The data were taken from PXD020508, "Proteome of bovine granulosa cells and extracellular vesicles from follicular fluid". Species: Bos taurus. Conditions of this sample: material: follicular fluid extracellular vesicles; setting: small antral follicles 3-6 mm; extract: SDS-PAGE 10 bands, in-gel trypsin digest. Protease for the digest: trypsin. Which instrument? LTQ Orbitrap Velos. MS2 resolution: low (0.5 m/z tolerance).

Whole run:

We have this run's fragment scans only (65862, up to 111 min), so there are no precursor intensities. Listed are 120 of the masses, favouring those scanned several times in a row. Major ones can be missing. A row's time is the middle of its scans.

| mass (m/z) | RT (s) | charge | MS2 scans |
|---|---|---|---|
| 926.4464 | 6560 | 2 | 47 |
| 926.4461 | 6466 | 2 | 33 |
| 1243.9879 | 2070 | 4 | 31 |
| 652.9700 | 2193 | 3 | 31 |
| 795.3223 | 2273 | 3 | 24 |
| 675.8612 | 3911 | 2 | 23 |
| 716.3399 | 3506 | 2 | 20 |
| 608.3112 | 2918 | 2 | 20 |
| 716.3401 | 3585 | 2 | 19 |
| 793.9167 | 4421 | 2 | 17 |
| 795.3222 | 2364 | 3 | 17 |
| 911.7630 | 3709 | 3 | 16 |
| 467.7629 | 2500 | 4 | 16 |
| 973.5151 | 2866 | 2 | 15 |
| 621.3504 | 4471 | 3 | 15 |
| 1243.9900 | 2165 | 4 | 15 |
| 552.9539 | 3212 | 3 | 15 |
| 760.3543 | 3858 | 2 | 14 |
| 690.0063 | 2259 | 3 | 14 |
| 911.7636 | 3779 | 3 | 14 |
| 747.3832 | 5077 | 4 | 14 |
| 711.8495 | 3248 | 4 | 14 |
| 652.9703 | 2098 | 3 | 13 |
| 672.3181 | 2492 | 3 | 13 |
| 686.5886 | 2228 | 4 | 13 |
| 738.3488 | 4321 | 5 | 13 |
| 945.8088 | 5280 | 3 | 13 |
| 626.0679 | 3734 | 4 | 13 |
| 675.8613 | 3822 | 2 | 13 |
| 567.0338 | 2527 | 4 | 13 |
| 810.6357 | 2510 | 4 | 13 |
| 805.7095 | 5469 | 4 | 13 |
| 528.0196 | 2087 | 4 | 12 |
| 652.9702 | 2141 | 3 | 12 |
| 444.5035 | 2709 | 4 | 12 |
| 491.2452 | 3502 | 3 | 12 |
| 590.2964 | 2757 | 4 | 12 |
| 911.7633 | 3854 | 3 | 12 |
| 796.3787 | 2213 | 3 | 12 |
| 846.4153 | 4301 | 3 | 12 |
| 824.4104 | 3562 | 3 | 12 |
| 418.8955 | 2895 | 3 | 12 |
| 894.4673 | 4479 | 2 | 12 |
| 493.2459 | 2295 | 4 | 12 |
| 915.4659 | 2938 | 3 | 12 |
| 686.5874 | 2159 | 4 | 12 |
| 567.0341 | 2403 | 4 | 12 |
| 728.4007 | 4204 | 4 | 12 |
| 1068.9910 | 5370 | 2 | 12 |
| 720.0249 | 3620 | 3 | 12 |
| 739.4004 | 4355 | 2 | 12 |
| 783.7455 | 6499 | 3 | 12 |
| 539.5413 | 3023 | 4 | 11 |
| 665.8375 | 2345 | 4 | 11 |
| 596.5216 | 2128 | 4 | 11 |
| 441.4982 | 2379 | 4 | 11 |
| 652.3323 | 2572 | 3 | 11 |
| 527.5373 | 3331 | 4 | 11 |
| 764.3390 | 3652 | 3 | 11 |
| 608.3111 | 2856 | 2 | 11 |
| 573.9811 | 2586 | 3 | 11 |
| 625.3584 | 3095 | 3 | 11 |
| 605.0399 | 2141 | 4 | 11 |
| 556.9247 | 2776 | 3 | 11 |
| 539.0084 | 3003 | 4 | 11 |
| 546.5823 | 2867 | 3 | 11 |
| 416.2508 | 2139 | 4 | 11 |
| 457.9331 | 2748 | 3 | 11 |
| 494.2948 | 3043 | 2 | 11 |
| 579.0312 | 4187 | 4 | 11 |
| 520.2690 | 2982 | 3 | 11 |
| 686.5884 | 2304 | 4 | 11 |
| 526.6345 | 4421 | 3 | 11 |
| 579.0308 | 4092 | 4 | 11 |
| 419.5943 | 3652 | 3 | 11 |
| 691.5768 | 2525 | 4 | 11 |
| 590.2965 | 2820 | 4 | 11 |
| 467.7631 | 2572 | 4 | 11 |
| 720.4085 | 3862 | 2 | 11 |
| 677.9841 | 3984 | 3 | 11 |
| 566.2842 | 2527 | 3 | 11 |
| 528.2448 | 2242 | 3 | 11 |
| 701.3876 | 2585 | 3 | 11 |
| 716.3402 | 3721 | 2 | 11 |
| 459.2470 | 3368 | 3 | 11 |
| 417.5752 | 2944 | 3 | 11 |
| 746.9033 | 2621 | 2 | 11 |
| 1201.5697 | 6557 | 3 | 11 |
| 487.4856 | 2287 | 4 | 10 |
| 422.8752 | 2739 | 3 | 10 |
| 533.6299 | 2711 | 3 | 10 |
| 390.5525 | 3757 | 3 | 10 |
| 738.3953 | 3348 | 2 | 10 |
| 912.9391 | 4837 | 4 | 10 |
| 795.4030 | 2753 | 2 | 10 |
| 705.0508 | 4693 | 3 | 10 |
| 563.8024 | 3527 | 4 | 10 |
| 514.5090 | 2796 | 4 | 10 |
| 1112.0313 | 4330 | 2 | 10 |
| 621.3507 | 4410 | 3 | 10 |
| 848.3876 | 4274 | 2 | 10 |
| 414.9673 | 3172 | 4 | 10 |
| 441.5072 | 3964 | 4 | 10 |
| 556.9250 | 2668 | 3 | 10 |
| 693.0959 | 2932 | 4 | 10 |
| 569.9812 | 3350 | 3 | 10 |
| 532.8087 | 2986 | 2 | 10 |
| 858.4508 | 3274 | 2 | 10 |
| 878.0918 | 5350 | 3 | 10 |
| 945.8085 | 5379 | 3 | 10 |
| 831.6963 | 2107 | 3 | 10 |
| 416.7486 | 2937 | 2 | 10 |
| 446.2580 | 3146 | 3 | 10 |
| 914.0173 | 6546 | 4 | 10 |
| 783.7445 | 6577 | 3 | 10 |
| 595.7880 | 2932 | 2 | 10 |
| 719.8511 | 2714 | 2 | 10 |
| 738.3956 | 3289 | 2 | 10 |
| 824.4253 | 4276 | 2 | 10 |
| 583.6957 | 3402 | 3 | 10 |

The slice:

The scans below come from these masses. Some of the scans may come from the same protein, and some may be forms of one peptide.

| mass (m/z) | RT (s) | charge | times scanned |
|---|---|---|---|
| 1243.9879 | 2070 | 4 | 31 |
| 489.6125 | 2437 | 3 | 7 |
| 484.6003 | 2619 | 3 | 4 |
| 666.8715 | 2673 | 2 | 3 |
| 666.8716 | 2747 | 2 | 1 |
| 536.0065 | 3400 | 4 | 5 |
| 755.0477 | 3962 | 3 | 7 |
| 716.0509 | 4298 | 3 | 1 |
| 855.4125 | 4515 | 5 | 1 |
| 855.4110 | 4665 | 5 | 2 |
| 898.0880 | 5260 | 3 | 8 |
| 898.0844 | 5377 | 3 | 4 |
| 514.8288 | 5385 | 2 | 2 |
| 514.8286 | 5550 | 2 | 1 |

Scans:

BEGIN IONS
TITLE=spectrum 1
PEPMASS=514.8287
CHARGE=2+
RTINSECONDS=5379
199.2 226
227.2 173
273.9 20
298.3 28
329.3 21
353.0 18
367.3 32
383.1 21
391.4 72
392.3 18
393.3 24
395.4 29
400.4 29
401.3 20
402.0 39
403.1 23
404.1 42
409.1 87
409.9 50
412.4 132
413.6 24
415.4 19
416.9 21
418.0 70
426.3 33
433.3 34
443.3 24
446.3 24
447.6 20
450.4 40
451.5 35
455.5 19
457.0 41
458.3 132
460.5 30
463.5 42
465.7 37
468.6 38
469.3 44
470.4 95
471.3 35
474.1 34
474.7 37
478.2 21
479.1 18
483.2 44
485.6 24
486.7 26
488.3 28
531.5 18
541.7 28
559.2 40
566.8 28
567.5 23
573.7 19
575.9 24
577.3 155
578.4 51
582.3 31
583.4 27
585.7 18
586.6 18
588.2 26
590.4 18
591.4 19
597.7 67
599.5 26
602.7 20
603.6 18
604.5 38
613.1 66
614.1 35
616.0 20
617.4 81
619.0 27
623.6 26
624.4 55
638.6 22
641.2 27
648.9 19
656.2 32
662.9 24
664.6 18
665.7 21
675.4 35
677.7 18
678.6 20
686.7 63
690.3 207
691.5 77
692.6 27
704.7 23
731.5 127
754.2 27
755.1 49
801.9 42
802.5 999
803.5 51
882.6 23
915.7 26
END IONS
Suggested sequence: ILPKFSVPK (confidence 0.99)
Source protein: Fibrous sheath interacting protein 2 (FSIP2, F1MB15)
Ions assigned:
199.2,a2
227.2,b2
412.4,y4-18
413.6,y4-18 M+1
458.3,y8^2
577.3,y5
578.4,y5 M+1
599.5,b5
802.5,y7
803.5,y7 M+1
882.6,b8

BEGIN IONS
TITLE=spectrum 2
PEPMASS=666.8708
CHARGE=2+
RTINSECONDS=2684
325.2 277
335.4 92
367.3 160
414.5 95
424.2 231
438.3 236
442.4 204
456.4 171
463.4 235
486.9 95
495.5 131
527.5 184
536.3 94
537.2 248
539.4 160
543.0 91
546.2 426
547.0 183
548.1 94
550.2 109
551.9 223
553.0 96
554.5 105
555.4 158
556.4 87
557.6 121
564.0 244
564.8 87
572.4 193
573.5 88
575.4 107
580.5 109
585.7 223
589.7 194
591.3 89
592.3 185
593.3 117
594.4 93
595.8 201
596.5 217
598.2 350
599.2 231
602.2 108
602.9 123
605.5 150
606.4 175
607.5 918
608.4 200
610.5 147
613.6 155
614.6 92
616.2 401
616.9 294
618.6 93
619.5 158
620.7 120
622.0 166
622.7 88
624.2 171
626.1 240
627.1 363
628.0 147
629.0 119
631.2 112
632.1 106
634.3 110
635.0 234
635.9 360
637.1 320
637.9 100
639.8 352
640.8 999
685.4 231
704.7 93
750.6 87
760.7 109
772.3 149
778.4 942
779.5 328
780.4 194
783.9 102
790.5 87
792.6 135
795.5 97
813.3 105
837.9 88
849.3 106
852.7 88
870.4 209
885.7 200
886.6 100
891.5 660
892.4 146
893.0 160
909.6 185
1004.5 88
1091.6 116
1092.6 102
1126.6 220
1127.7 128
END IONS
Suggested sequence: AAVSLLGEEKKST (confidence 0.99)
Source protein: Receptor expression-enhancing protein 5 (REEP5, Q29RM3)
Ions assigned:
335.4,y3
442.4,b5
463.4,y4
546.2,y10^2
555.4,b6
592.3,y5
607.5,b12^2
778.4,y7
779.5,y7 M+1
870.4,b9
891.5,y8
892.4,y8 M+1
1004.5,y9
1091.6,y10
1126.6,b11
1127.7,b11 M+1

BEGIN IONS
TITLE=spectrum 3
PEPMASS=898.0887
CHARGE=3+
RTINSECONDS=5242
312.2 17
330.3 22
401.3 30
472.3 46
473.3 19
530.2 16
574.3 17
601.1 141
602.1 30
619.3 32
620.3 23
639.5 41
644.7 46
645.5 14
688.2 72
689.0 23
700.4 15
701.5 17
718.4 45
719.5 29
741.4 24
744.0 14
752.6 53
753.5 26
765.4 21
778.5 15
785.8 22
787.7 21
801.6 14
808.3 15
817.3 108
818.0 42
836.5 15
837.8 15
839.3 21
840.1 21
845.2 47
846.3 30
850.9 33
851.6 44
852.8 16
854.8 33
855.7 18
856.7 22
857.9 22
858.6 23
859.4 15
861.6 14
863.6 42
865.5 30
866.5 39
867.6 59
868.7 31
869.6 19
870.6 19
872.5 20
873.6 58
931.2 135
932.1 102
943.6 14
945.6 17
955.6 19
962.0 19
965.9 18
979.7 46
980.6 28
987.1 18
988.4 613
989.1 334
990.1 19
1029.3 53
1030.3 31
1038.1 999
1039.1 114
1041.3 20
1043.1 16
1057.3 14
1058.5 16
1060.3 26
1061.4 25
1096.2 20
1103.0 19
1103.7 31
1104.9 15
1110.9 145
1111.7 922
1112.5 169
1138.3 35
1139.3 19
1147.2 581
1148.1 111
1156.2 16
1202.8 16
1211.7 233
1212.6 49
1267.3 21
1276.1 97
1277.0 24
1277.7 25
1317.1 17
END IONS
Suggested sequence: AAEEAFVNDIEESSPGTEWERVAR (confidence 0.99)
Source protein: Clathrin light chain A (CLTA, P04973)
Ions assigned:
401.3,b4
472.3,b5
473.3,b5 M+1
601.1,y10^2 or b6-18
619.3,b6
718.4,b7
752.6,y13^2
817.3,y14^2
873.6,y15^2
931.2,y16^2
988.4,y17^2
1103.7,y9
1104.9,y9 M+1
1110.9,y19^2

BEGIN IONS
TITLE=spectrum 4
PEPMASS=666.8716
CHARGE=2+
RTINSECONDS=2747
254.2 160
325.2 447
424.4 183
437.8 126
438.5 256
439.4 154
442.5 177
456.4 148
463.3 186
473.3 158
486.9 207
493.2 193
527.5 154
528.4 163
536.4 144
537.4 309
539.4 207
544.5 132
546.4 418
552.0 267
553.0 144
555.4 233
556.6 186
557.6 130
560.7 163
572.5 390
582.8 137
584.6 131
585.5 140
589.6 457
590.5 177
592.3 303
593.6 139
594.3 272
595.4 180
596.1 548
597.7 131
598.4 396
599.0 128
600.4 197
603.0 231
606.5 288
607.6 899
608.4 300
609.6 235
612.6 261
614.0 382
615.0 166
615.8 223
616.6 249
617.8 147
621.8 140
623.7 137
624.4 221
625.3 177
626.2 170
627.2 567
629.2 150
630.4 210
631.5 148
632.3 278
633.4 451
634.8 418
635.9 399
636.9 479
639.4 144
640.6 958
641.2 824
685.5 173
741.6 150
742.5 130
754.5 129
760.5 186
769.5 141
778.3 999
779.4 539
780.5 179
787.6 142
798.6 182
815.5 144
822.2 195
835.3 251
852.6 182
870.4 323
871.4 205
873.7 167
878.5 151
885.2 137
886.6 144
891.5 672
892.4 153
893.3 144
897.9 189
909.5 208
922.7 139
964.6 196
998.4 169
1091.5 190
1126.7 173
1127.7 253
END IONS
The same precursor as scan 2. Shared peaks include scan 2's b11, b12^2, y4, y5, y7, y8, y10 and y10^2.
Suggested sequence: AAVSLLGEEKKST (confidence 0.99)
Source protein: Receptor expression-enhancing protein 5 (REEP5, Q29RM3)
Ions assigned:
463.3,y4
546.4,y10^2
555.4,b6
592.3,y5
594.3,b7-18
596.1,y11^2
607.6,b12^2
778.3,y7
779.4,y7 M+1
870.4,b9
871.4,b9 M+1
891.5,y8
892.4,y8 M+1
998.4,b10
1091.5,y10
1126.7,b11

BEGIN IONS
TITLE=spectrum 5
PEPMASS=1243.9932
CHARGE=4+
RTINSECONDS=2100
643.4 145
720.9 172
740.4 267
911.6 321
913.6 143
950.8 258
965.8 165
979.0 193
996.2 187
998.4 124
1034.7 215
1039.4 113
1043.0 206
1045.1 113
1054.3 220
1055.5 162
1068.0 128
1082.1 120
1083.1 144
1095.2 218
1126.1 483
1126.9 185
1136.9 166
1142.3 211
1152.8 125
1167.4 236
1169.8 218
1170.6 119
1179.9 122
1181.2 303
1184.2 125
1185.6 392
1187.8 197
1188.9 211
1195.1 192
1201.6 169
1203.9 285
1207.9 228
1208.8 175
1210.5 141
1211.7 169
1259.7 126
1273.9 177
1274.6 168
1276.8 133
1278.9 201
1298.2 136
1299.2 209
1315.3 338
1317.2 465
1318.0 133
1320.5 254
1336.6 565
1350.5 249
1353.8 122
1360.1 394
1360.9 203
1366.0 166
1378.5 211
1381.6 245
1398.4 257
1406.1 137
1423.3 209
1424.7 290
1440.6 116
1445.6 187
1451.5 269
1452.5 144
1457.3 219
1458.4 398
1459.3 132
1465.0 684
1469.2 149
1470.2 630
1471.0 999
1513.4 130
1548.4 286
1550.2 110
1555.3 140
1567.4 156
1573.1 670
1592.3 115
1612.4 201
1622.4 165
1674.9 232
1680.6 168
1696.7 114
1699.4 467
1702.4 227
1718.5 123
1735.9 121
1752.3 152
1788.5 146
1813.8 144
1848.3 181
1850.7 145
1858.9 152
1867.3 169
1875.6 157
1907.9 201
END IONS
Suggested sequence: no reliable match

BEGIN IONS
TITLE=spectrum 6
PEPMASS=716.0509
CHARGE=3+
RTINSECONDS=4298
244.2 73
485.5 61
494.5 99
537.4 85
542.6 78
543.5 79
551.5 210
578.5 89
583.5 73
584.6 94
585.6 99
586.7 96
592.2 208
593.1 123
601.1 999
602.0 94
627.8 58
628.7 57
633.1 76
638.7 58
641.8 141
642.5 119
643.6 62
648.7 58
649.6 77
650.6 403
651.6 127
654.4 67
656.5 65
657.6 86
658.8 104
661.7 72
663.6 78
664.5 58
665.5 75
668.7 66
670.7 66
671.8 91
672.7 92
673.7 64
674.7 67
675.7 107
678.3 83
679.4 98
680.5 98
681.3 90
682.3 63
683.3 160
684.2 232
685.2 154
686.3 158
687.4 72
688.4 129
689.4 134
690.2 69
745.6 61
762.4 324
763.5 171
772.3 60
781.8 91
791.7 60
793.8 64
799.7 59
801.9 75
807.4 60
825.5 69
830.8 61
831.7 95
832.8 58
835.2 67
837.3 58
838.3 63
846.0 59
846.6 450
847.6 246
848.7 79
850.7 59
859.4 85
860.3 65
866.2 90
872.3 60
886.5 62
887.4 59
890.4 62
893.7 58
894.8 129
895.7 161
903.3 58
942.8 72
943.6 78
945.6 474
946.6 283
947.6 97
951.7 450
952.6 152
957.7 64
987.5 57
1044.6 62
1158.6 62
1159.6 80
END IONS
Suggested sequence: VVNHSPQPQNVVFDVQIPK via the M+1 peak (confidence 0.70); alternatively VVNHSPQPQN(deam)VVFDVQIPK (confidence 0.15)
A deamidated peptide is hard to tell from a heavier isotope of the unmodified one.
Source protein: Inter-alpha-trypsin inhibitor heavy chain 2 (ITIH2, A0AAA9RW75)
Ions assigned, taking the likeliest candidate:
244.2,y2
494.5,b9^2
537.4,b5
551.5,b10^2
584.6,y5
601.1,b11^2
650.6,b12^2
762.4,b7
763.5,b7 M+1
781.8,b14^2
846.6,y7
847.6,y7 M+1
859.4,b8
894.8,b16^2
945.6,y8
946.6,y8 M+1
951.7,b17^2
987.5,b9
1044.6,y9
1158.6,y10

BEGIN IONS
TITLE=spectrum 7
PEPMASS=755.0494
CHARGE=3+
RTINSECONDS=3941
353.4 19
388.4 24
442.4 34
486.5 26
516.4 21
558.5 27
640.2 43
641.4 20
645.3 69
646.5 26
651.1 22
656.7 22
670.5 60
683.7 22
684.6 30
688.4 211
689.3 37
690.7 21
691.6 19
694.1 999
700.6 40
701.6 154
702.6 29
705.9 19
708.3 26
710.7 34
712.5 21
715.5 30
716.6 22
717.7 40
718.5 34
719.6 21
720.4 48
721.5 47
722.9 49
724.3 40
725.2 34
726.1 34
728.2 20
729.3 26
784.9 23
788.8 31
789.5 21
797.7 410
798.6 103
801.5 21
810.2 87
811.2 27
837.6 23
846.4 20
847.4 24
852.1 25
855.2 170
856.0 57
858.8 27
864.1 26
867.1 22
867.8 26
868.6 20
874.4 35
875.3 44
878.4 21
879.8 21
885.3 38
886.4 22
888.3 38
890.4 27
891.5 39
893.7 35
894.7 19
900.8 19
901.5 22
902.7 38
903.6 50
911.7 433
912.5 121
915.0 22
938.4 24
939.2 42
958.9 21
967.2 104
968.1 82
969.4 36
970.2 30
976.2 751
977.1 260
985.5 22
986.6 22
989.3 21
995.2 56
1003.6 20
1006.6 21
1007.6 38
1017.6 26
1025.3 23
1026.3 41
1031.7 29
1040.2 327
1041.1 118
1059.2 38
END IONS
Suggested sequence: AIKELDEWYARQDEQLQK (confidence 0.99)
Source protein: Clathrin light chain A (CLTA, P04973)
Ions assigned:
516.4,y4
645.3,y5
646.5,y5 M+1
688.4,b11^2
694.1,y16^3
797.7,y12^2
810.2,b13^2
855.2,y13^2
911.7,y14^2
967.2,y15-18^2
976.2,y15^2
985.5,b8
1040.2,y16^2

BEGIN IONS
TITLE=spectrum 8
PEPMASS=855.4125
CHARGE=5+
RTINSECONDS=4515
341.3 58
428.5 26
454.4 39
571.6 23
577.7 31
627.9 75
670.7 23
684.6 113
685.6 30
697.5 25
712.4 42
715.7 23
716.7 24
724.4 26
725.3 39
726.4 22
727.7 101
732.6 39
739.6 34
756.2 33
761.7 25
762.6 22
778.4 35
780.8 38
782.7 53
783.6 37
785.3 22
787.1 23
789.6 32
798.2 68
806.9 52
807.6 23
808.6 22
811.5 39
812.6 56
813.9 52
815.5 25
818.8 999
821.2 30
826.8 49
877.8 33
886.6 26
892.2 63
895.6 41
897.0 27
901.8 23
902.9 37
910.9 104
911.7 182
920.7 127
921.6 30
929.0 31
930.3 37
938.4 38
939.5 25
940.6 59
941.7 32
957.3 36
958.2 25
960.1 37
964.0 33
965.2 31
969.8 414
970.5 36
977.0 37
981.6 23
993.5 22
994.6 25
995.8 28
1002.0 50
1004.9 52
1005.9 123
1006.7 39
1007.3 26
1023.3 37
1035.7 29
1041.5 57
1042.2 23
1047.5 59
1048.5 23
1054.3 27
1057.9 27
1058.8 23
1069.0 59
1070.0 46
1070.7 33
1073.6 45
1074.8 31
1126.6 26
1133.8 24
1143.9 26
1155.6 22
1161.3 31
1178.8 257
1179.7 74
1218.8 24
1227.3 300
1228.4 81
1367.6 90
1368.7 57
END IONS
Suggested sequence: QHMMDC(cam)DLSAQQDTGTM(ox)QAVIGQDPMIAGQVSKPLLSVR (confidence 0.40); alternatively QHMM(ox)DC(cam)DLSAQQDTGTMQAVIGQDPMIAGQVSKPLLSVR (confidence 0.25); alternatively QHM(ox)MDC(cam)DLSAQQDTGTMQAVIGQDPMIAGQVSKPLLSVR (confidence 0.20)
The site of the modification is ambiguous.
Source protein: POU domain protein (POU6F2, F1MII3)
Ions assigned, taking the likeliest candidate:
684.6,y6 or y13^2
812.6,y7
818.8,y23^3
1367.6,y13
1368.7,y13 M+1

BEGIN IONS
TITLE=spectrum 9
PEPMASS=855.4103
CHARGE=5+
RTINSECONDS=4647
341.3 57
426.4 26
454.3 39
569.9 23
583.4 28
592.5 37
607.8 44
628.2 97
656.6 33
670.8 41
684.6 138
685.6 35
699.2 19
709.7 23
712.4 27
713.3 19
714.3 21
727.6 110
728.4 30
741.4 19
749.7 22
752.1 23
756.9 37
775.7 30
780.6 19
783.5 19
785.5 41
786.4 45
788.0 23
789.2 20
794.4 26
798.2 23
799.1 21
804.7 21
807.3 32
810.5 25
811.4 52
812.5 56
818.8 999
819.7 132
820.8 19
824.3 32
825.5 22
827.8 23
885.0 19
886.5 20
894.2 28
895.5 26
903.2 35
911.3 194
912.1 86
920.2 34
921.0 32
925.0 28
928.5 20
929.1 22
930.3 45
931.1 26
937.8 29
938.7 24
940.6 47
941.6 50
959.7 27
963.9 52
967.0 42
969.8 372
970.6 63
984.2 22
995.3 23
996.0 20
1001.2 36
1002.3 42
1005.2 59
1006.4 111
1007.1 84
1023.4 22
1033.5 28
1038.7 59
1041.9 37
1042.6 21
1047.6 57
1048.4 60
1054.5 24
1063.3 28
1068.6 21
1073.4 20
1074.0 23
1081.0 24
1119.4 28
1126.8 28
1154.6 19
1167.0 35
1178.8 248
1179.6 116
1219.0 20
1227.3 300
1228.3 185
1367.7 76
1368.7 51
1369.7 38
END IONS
Suggested sequence: QHMMDC(cam)DLSAQQDTGTM(ox)QAVIGQDPMIAGQVSKPLLSVR (confidence 0.30); alternatively QHMM(ox)DC(cam)DLSAQQDTGTMQAVIGQDPMIAGQVSKPLLSVR (confidence 0.30); alternatively QHM(ox)MDC(cam)DLSAQQDTGTMQAVIGQDPMIAGQVSKPLLSVR (confidence 0.25)
The site of the modification is ambiguous.
Source protein: POU domain protein (POU6F2, F1MII3)
Ions assigned, taking the likeliest candidate:
628.2,y12^2
684.6,y13^2 or y6
812.5,y7
818.8,y23^3
1227.3,y23^2

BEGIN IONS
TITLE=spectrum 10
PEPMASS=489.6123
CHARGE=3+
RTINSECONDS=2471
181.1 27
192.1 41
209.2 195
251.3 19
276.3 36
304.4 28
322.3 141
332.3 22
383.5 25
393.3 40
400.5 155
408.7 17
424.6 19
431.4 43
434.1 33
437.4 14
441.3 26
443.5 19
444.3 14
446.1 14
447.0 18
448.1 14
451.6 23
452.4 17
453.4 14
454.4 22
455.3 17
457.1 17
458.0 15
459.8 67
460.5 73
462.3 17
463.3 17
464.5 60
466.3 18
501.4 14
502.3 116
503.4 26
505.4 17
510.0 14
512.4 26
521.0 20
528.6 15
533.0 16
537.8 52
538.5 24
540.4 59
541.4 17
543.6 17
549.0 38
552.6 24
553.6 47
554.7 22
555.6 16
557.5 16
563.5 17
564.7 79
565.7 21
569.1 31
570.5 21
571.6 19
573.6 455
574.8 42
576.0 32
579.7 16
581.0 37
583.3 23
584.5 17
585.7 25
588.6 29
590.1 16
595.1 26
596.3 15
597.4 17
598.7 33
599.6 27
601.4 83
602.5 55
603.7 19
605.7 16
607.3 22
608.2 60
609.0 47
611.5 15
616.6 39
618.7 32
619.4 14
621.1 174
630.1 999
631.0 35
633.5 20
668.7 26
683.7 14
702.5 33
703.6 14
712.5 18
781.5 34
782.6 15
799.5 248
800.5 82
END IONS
Suggested sequence: AHIAFKPTVAQQR (confidence 0.99)
Source protein: Inter-alpha-trypsin inhibitor heavy chain 2 (ITIH2, A0AAA9RW75)
Ions assigned:
209.2,b2
322.3,b3
393.3,b4
400.5,y7^2
431.4,y3
502.3,y4
503.4,y4 M+1
540.4,b5
541.4,b5 M+1
573.6,y10^2
601.4,y5
621.1,y11-18^2
630.1,y11^2
702.5,y6
703.6,y6 M+1
799.5,y7
800.5,y7 M+1

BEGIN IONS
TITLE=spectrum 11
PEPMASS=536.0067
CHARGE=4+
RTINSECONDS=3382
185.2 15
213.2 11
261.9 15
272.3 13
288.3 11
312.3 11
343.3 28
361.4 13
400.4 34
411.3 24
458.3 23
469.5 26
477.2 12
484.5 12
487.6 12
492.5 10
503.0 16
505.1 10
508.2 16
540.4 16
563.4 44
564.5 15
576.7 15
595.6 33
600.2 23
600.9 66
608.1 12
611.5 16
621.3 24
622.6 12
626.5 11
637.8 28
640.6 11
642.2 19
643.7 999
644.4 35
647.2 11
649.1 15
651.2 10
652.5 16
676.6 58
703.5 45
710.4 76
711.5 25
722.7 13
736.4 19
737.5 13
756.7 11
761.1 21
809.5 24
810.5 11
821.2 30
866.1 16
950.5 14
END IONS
Suggested sequence: RFPGYDSESKEFSAEVHR (confidence 0.90)
Source protein: Large ribosomal subunit protein uL18 (RPL5, Q58DW5)
Ions assigned:
411.3,y3
458.3,b4
595.6,y10^2
621.3,b5
703.5,y12^2
761.1,y13^2

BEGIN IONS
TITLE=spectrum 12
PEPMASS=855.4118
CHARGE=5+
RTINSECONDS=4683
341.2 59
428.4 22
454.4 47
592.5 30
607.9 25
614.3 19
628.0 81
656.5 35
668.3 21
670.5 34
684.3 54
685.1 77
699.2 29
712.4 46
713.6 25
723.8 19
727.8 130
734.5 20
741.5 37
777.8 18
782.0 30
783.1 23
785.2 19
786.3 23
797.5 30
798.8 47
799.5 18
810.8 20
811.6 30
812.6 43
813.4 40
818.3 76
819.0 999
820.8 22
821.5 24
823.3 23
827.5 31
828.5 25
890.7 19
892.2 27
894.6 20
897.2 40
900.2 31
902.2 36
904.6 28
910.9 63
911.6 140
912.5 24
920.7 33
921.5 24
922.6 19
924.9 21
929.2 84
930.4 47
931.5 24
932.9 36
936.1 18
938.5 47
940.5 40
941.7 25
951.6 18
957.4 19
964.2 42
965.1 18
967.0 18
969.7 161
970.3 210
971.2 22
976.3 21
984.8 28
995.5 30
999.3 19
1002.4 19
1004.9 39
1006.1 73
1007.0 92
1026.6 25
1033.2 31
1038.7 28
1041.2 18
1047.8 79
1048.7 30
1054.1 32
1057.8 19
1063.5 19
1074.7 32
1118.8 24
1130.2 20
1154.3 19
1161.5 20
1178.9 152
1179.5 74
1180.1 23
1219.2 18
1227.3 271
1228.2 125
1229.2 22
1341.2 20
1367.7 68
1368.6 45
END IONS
Suggested sequence: QHMMDC(cam)DLSAQQDTGTM(ox)QAVIGQDPMIAGQVSKPLLSVR (confidence 0.70); alternatively QHMM(ox)DC(cam)DLSAQQDTGTMQAVIGQDPMIAGQVSKPLLSVR (confidence 0.10); alternatively QHM(ox)MDC(cam)DLSAQQDTGTMQAVIGQDPMIAGQVSKPLLSVR (confidence 0.05)
The site of the modification is ambiguous.
Source protein: POU domain protein (POU6F2, F1MII3)
Ions assigned, taking the likeliest candidate:
628.0,y12^2
812.6,y7
819.0,y23^3
900.2,b7-18
1227.3,y23^2

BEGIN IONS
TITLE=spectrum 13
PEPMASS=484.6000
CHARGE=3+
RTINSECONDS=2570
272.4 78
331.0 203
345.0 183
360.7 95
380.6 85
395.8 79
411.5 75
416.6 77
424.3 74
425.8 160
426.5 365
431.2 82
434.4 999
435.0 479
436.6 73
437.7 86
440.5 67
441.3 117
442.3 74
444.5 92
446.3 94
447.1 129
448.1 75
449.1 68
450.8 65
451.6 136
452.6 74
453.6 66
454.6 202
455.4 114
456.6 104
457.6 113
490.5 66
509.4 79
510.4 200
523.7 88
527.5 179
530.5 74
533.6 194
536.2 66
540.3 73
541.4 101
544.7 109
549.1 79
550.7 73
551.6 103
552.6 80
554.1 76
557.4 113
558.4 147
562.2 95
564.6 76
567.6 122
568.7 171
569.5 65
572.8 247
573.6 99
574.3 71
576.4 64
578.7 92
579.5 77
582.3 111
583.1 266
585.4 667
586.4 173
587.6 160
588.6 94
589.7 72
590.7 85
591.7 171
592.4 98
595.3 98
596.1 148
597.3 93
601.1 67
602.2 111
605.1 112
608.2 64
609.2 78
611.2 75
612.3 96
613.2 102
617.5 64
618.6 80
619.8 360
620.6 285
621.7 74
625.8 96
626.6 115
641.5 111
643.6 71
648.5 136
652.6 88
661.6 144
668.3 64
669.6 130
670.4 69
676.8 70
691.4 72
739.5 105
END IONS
Suggested sequence: LREGEPGWVRPR (confidence 0.98)
Source protein: Galactosylgalactosylxylosylprotein 3-beta-glucuronosyltransferase (b3gat3, Q863K8)
Ions assigned:
426.5,b11^3
434.4,y7^2
527.5,y4 or y9^2
585.4,b5
586.4,b5 M+1
739.5,b7

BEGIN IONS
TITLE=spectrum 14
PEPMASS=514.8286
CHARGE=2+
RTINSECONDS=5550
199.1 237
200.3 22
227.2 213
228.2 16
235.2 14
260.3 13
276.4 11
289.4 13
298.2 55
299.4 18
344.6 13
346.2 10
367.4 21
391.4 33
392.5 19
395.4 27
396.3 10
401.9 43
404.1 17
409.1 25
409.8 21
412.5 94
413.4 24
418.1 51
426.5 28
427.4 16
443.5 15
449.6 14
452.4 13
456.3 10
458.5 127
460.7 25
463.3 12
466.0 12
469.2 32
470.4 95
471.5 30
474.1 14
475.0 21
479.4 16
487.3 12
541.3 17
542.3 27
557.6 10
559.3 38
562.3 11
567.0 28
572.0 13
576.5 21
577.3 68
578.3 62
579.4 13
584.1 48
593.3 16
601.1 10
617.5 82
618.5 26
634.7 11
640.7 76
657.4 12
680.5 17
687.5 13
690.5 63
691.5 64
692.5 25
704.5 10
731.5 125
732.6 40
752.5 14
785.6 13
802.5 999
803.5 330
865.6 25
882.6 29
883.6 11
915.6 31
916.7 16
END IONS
The same precursor as scan 1, but 3 min later. Recurring here: scan 1's b2, b8, y5, y7 and y8^2.
Suggested sequence: ILPKFSVPK (confidence 0.90)
Source protein: Fibrous sheath interacting protein 2 (FSIP2, F1MB15)
Ions assigned:
199.1,a2
227.2,b2
401.9,y7^2
458.5,y8^2
559.3,y5-18
577.3,y5
802.5,y7
803.5,y7 M+1
865.6,b8-17
882.6,b8
883.6,b8 M+1
915.6,y8
916.7,y8 M+1

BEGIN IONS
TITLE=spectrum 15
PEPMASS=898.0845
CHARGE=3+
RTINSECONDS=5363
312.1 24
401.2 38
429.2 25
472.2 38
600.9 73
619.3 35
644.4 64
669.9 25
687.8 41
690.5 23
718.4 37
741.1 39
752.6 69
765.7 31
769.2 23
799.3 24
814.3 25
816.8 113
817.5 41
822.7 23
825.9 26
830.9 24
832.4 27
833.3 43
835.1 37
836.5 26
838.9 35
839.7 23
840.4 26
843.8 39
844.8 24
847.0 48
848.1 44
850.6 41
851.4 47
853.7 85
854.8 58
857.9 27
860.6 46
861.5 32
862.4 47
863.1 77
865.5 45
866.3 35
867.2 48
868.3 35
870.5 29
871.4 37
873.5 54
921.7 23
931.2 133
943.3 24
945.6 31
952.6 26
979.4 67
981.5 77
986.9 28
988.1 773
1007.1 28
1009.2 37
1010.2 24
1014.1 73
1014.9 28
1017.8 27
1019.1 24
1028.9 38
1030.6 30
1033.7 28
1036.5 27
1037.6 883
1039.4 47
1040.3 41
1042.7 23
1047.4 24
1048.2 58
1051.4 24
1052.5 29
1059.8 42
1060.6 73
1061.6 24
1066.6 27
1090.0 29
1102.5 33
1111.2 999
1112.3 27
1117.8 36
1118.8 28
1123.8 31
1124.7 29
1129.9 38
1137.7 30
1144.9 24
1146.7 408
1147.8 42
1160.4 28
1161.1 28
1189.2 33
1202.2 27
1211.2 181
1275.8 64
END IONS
Same precursor as scan 3, but 2 min later. Recurring here: that scan's b4, b5, b6, b7, y14^2, y16^2, y17^2 and y19^2.
Suggested sequence: AAEEAFVNDIEESSPGTEWERVAR (confidence 0.99)
Source protein: Clathrin light chain A (CLTA, P04973)
Ions assigned:
401.2,b4
472.2,b5
619.3,b6
718.4,b7
816.8,y14^2
832.4,b8
931.2,y16^2
945.6,y7
988.1,y17^2
1037.6,y18^2
1060.6,b10
1061.6,b10 M+1
1111.2,y19^2
1146.7,y20^2
1211.2,y21^2

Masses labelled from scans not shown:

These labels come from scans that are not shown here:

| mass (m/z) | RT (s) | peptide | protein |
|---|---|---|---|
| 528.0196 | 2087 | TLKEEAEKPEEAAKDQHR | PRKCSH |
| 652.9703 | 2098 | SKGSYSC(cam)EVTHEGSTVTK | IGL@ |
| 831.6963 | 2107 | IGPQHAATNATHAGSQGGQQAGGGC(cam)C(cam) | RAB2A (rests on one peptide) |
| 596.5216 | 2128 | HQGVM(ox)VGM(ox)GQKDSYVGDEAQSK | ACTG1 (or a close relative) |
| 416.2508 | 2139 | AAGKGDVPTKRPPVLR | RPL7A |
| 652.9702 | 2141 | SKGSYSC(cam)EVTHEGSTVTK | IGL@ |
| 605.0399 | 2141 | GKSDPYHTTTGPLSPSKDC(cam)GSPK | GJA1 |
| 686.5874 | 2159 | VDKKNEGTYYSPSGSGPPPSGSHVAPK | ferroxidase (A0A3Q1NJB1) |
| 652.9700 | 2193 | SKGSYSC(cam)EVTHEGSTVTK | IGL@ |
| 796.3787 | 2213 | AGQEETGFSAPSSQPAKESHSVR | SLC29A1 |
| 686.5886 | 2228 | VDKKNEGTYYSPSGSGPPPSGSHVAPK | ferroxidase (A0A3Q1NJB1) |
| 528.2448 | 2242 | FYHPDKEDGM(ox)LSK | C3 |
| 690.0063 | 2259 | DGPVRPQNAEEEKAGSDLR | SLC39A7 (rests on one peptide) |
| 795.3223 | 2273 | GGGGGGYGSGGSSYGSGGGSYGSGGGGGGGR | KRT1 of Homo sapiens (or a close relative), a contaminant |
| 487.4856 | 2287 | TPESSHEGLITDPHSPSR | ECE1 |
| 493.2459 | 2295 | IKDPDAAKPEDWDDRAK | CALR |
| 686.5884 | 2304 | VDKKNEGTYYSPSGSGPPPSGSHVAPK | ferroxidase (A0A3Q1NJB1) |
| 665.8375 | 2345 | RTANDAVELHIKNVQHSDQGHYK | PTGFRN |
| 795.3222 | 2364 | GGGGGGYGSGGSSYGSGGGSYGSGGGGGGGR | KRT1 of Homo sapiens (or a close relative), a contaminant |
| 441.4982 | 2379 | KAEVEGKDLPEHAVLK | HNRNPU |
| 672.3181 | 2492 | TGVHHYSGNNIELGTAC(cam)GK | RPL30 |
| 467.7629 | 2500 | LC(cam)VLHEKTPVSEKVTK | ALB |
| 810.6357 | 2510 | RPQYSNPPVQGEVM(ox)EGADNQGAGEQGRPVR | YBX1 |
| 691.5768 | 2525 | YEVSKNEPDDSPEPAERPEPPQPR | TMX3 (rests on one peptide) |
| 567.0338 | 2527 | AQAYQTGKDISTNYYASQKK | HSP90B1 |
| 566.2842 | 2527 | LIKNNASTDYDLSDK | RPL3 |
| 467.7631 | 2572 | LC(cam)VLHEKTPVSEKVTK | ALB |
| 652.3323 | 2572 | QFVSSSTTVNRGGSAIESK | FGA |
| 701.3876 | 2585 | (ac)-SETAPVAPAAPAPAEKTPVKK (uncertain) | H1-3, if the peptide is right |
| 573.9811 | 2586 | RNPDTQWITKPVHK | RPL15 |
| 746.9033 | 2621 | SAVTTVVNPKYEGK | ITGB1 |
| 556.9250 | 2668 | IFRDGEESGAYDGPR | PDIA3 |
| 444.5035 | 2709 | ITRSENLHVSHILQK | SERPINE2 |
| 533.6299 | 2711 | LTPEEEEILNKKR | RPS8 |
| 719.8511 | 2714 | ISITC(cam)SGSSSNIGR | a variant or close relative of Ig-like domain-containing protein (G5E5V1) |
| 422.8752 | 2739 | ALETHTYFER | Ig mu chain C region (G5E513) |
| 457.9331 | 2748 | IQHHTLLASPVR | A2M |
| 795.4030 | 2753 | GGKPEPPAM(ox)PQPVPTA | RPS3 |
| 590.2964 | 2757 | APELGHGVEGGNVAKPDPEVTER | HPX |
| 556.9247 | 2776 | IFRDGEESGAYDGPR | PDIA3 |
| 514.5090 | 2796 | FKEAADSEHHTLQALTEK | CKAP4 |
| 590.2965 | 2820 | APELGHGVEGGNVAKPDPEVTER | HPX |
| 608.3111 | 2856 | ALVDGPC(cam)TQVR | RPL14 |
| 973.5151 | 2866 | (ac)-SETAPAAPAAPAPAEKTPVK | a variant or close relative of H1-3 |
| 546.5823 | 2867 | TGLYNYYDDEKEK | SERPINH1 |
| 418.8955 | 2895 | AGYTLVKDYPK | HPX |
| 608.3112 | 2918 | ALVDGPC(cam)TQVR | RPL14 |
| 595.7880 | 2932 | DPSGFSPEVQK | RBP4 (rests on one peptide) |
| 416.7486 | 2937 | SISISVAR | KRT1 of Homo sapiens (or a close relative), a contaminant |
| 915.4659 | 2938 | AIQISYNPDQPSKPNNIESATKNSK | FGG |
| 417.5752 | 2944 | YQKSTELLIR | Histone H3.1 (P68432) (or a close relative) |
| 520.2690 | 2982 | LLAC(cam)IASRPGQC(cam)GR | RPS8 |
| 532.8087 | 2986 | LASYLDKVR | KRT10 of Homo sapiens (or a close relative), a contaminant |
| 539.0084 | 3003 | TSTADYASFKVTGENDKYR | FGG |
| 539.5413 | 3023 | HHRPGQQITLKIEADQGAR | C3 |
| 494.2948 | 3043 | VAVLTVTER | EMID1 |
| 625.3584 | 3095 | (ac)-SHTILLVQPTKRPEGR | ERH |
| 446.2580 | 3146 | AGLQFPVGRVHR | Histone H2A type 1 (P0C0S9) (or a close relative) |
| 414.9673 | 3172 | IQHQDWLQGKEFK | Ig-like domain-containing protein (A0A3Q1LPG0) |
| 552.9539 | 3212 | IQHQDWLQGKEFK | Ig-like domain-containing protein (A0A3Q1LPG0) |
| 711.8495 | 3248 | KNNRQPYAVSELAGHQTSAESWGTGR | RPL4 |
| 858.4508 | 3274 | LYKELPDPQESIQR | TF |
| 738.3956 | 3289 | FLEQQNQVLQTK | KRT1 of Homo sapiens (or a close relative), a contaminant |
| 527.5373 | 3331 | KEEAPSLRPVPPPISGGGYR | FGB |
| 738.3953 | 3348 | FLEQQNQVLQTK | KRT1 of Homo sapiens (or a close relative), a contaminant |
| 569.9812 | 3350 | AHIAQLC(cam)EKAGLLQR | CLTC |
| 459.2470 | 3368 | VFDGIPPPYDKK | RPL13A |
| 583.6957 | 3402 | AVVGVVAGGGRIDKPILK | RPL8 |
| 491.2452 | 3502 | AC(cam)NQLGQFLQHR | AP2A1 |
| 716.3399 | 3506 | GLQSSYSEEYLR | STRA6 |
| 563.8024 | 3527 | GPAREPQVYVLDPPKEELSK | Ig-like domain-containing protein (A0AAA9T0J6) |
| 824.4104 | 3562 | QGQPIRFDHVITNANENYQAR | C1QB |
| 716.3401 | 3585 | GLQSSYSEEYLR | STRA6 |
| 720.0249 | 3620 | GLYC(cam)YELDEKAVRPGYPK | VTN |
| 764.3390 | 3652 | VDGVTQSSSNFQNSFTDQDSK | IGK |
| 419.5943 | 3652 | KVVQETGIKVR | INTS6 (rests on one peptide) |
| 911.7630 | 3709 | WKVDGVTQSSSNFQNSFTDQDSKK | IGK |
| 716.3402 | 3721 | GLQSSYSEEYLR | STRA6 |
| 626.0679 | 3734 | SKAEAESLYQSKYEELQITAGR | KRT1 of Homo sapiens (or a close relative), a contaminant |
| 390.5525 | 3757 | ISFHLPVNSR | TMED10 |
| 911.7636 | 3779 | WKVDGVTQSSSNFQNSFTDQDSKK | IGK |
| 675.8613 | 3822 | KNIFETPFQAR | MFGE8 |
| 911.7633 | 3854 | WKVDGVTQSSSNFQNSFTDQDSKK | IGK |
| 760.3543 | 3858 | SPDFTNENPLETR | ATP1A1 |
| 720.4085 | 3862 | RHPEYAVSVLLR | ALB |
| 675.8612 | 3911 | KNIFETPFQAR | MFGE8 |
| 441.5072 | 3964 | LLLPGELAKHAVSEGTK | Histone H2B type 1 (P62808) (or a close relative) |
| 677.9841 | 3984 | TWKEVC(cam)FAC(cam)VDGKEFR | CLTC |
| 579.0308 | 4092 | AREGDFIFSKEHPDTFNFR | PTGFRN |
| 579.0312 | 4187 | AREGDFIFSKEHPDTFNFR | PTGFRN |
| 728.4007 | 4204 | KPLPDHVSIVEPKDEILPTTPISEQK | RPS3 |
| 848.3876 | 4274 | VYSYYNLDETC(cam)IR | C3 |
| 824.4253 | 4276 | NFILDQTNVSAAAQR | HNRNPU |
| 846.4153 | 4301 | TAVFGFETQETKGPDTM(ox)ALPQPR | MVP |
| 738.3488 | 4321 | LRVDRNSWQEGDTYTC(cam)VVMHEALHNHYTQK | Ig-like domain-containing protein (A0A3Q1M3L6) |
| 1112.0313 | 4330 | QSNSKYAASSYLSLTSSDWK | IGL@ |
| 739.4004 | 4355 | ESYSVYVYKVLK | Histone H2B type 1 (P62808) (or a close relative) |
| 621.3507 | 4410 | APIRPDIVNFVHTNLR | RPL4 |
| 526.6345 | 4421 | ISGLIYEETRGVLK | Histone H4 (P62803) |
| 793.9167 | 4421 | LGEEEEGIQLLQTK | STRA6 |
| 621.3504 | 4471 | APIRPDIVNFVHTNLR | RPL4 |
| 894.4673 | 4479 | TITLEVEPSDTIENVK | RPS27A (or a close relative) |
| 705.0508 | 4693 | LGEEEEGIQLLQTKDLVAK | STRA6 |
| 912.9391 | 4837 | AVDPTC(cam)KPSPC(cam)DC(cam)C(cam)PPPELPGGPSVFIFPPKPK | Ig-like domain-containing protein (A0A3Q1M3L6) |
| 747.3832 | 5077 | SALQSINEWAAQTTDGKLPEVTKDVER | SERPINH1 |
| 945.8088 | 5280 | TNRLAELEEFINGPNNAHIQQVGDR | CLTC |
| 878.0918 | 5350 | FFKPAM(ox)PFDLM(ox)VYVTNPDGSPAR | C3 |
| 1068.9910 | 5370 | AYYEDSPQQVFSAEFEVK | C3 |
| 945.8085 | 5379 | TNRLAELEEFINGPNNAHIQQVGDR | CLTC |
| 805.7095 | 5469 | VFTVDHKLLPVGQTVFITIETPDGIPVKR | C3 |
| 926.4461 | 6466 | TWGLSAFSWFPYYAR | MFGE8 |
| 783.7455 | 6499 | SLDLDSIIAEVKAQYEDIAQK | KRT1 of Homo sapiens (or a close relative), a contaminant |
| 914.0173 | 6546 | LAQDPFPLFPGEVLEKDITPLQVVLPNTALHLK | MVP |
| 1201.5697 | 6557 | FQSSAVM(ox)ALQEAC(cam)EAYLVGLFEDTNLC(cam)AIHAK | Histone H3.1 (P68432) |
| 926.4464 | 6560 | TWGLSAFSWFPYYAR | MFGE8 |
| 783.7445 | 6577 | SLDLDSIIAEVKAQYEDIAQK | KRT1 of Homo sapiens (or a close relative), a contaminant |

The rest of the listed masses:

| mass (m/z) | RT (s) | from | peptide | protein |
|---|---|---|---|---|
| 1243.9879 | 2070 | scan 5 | unlabelled | - |
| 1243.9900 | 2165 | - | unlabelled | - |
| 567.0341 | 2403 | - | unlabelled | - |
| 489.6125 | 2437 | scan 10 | AHIAFKPTVAQQR | ITIH2 |
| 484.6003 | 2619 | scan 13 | LREGEPGWVRPR | b3gat3 |
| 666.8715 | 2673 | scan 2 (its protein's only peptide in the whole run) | AAVSLLGEEKKST | REEP5 (rests on one peptide) |
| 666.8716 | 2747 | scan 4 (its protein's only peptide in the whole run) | AAVSLLGEEKKST | REEP5 (rests on one peptide) |
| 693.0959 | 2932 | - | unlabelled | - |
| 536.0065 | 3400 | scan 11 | RFPGYDSESKEFSAEVHR | RPL5 |
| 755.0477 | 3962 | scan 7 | AIKELDEWYARQDEQLQK | CLTA |
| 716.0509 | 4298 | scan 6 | VVNHSPQPQNVVFDVQIPK via the M+1 peak (uncertain) | ITIH2 |
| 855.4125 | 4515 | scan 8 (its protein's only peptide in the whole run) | QHMMDC(cam)DLSAQQDTGTM(ox)QAVIGQDPMIAGQVSKPLLSVR (site uncertain) | POU6F2 (rests on one peptide) |
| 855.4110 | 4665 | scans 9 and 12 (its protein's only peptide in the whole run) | QHMMDC(cam)DLSAQQDTGTM(ox)QAVIGQDPMIAGQVSKPLLSVR (site uncertain) | POU6F2 (rests on one peptide) |
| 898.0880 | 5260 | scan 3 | AAEEAFVNDIEESSPGTEWERVAR | CLTA |
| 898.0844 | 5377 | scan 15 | AAEEAFVNDIEESSPGTEWERVAR | CLTA |
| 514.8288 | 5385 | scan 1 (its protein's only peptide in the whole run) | ILPKFSVPK | FSIP2 (rests on one peptide) |
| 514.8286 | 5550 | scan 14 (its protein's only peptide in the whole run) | ILPKFSVPK | FSIP2 (rests on one peptide) |

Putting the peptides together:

- Scans 3, 7 and 15: 2 peptides of Clathrin light chain A (CLTA, P04973). These scans cover residues 134-151 and 188-211 of its 243 residues.
- Scans 6 and 10: 2 peptides of Inter-alpha-trypsin inhibitor heavy chain 2 (ITIH2, A0AAA9RW75). These scans cover residues 167-185 and 320-332 of its 1019 residues.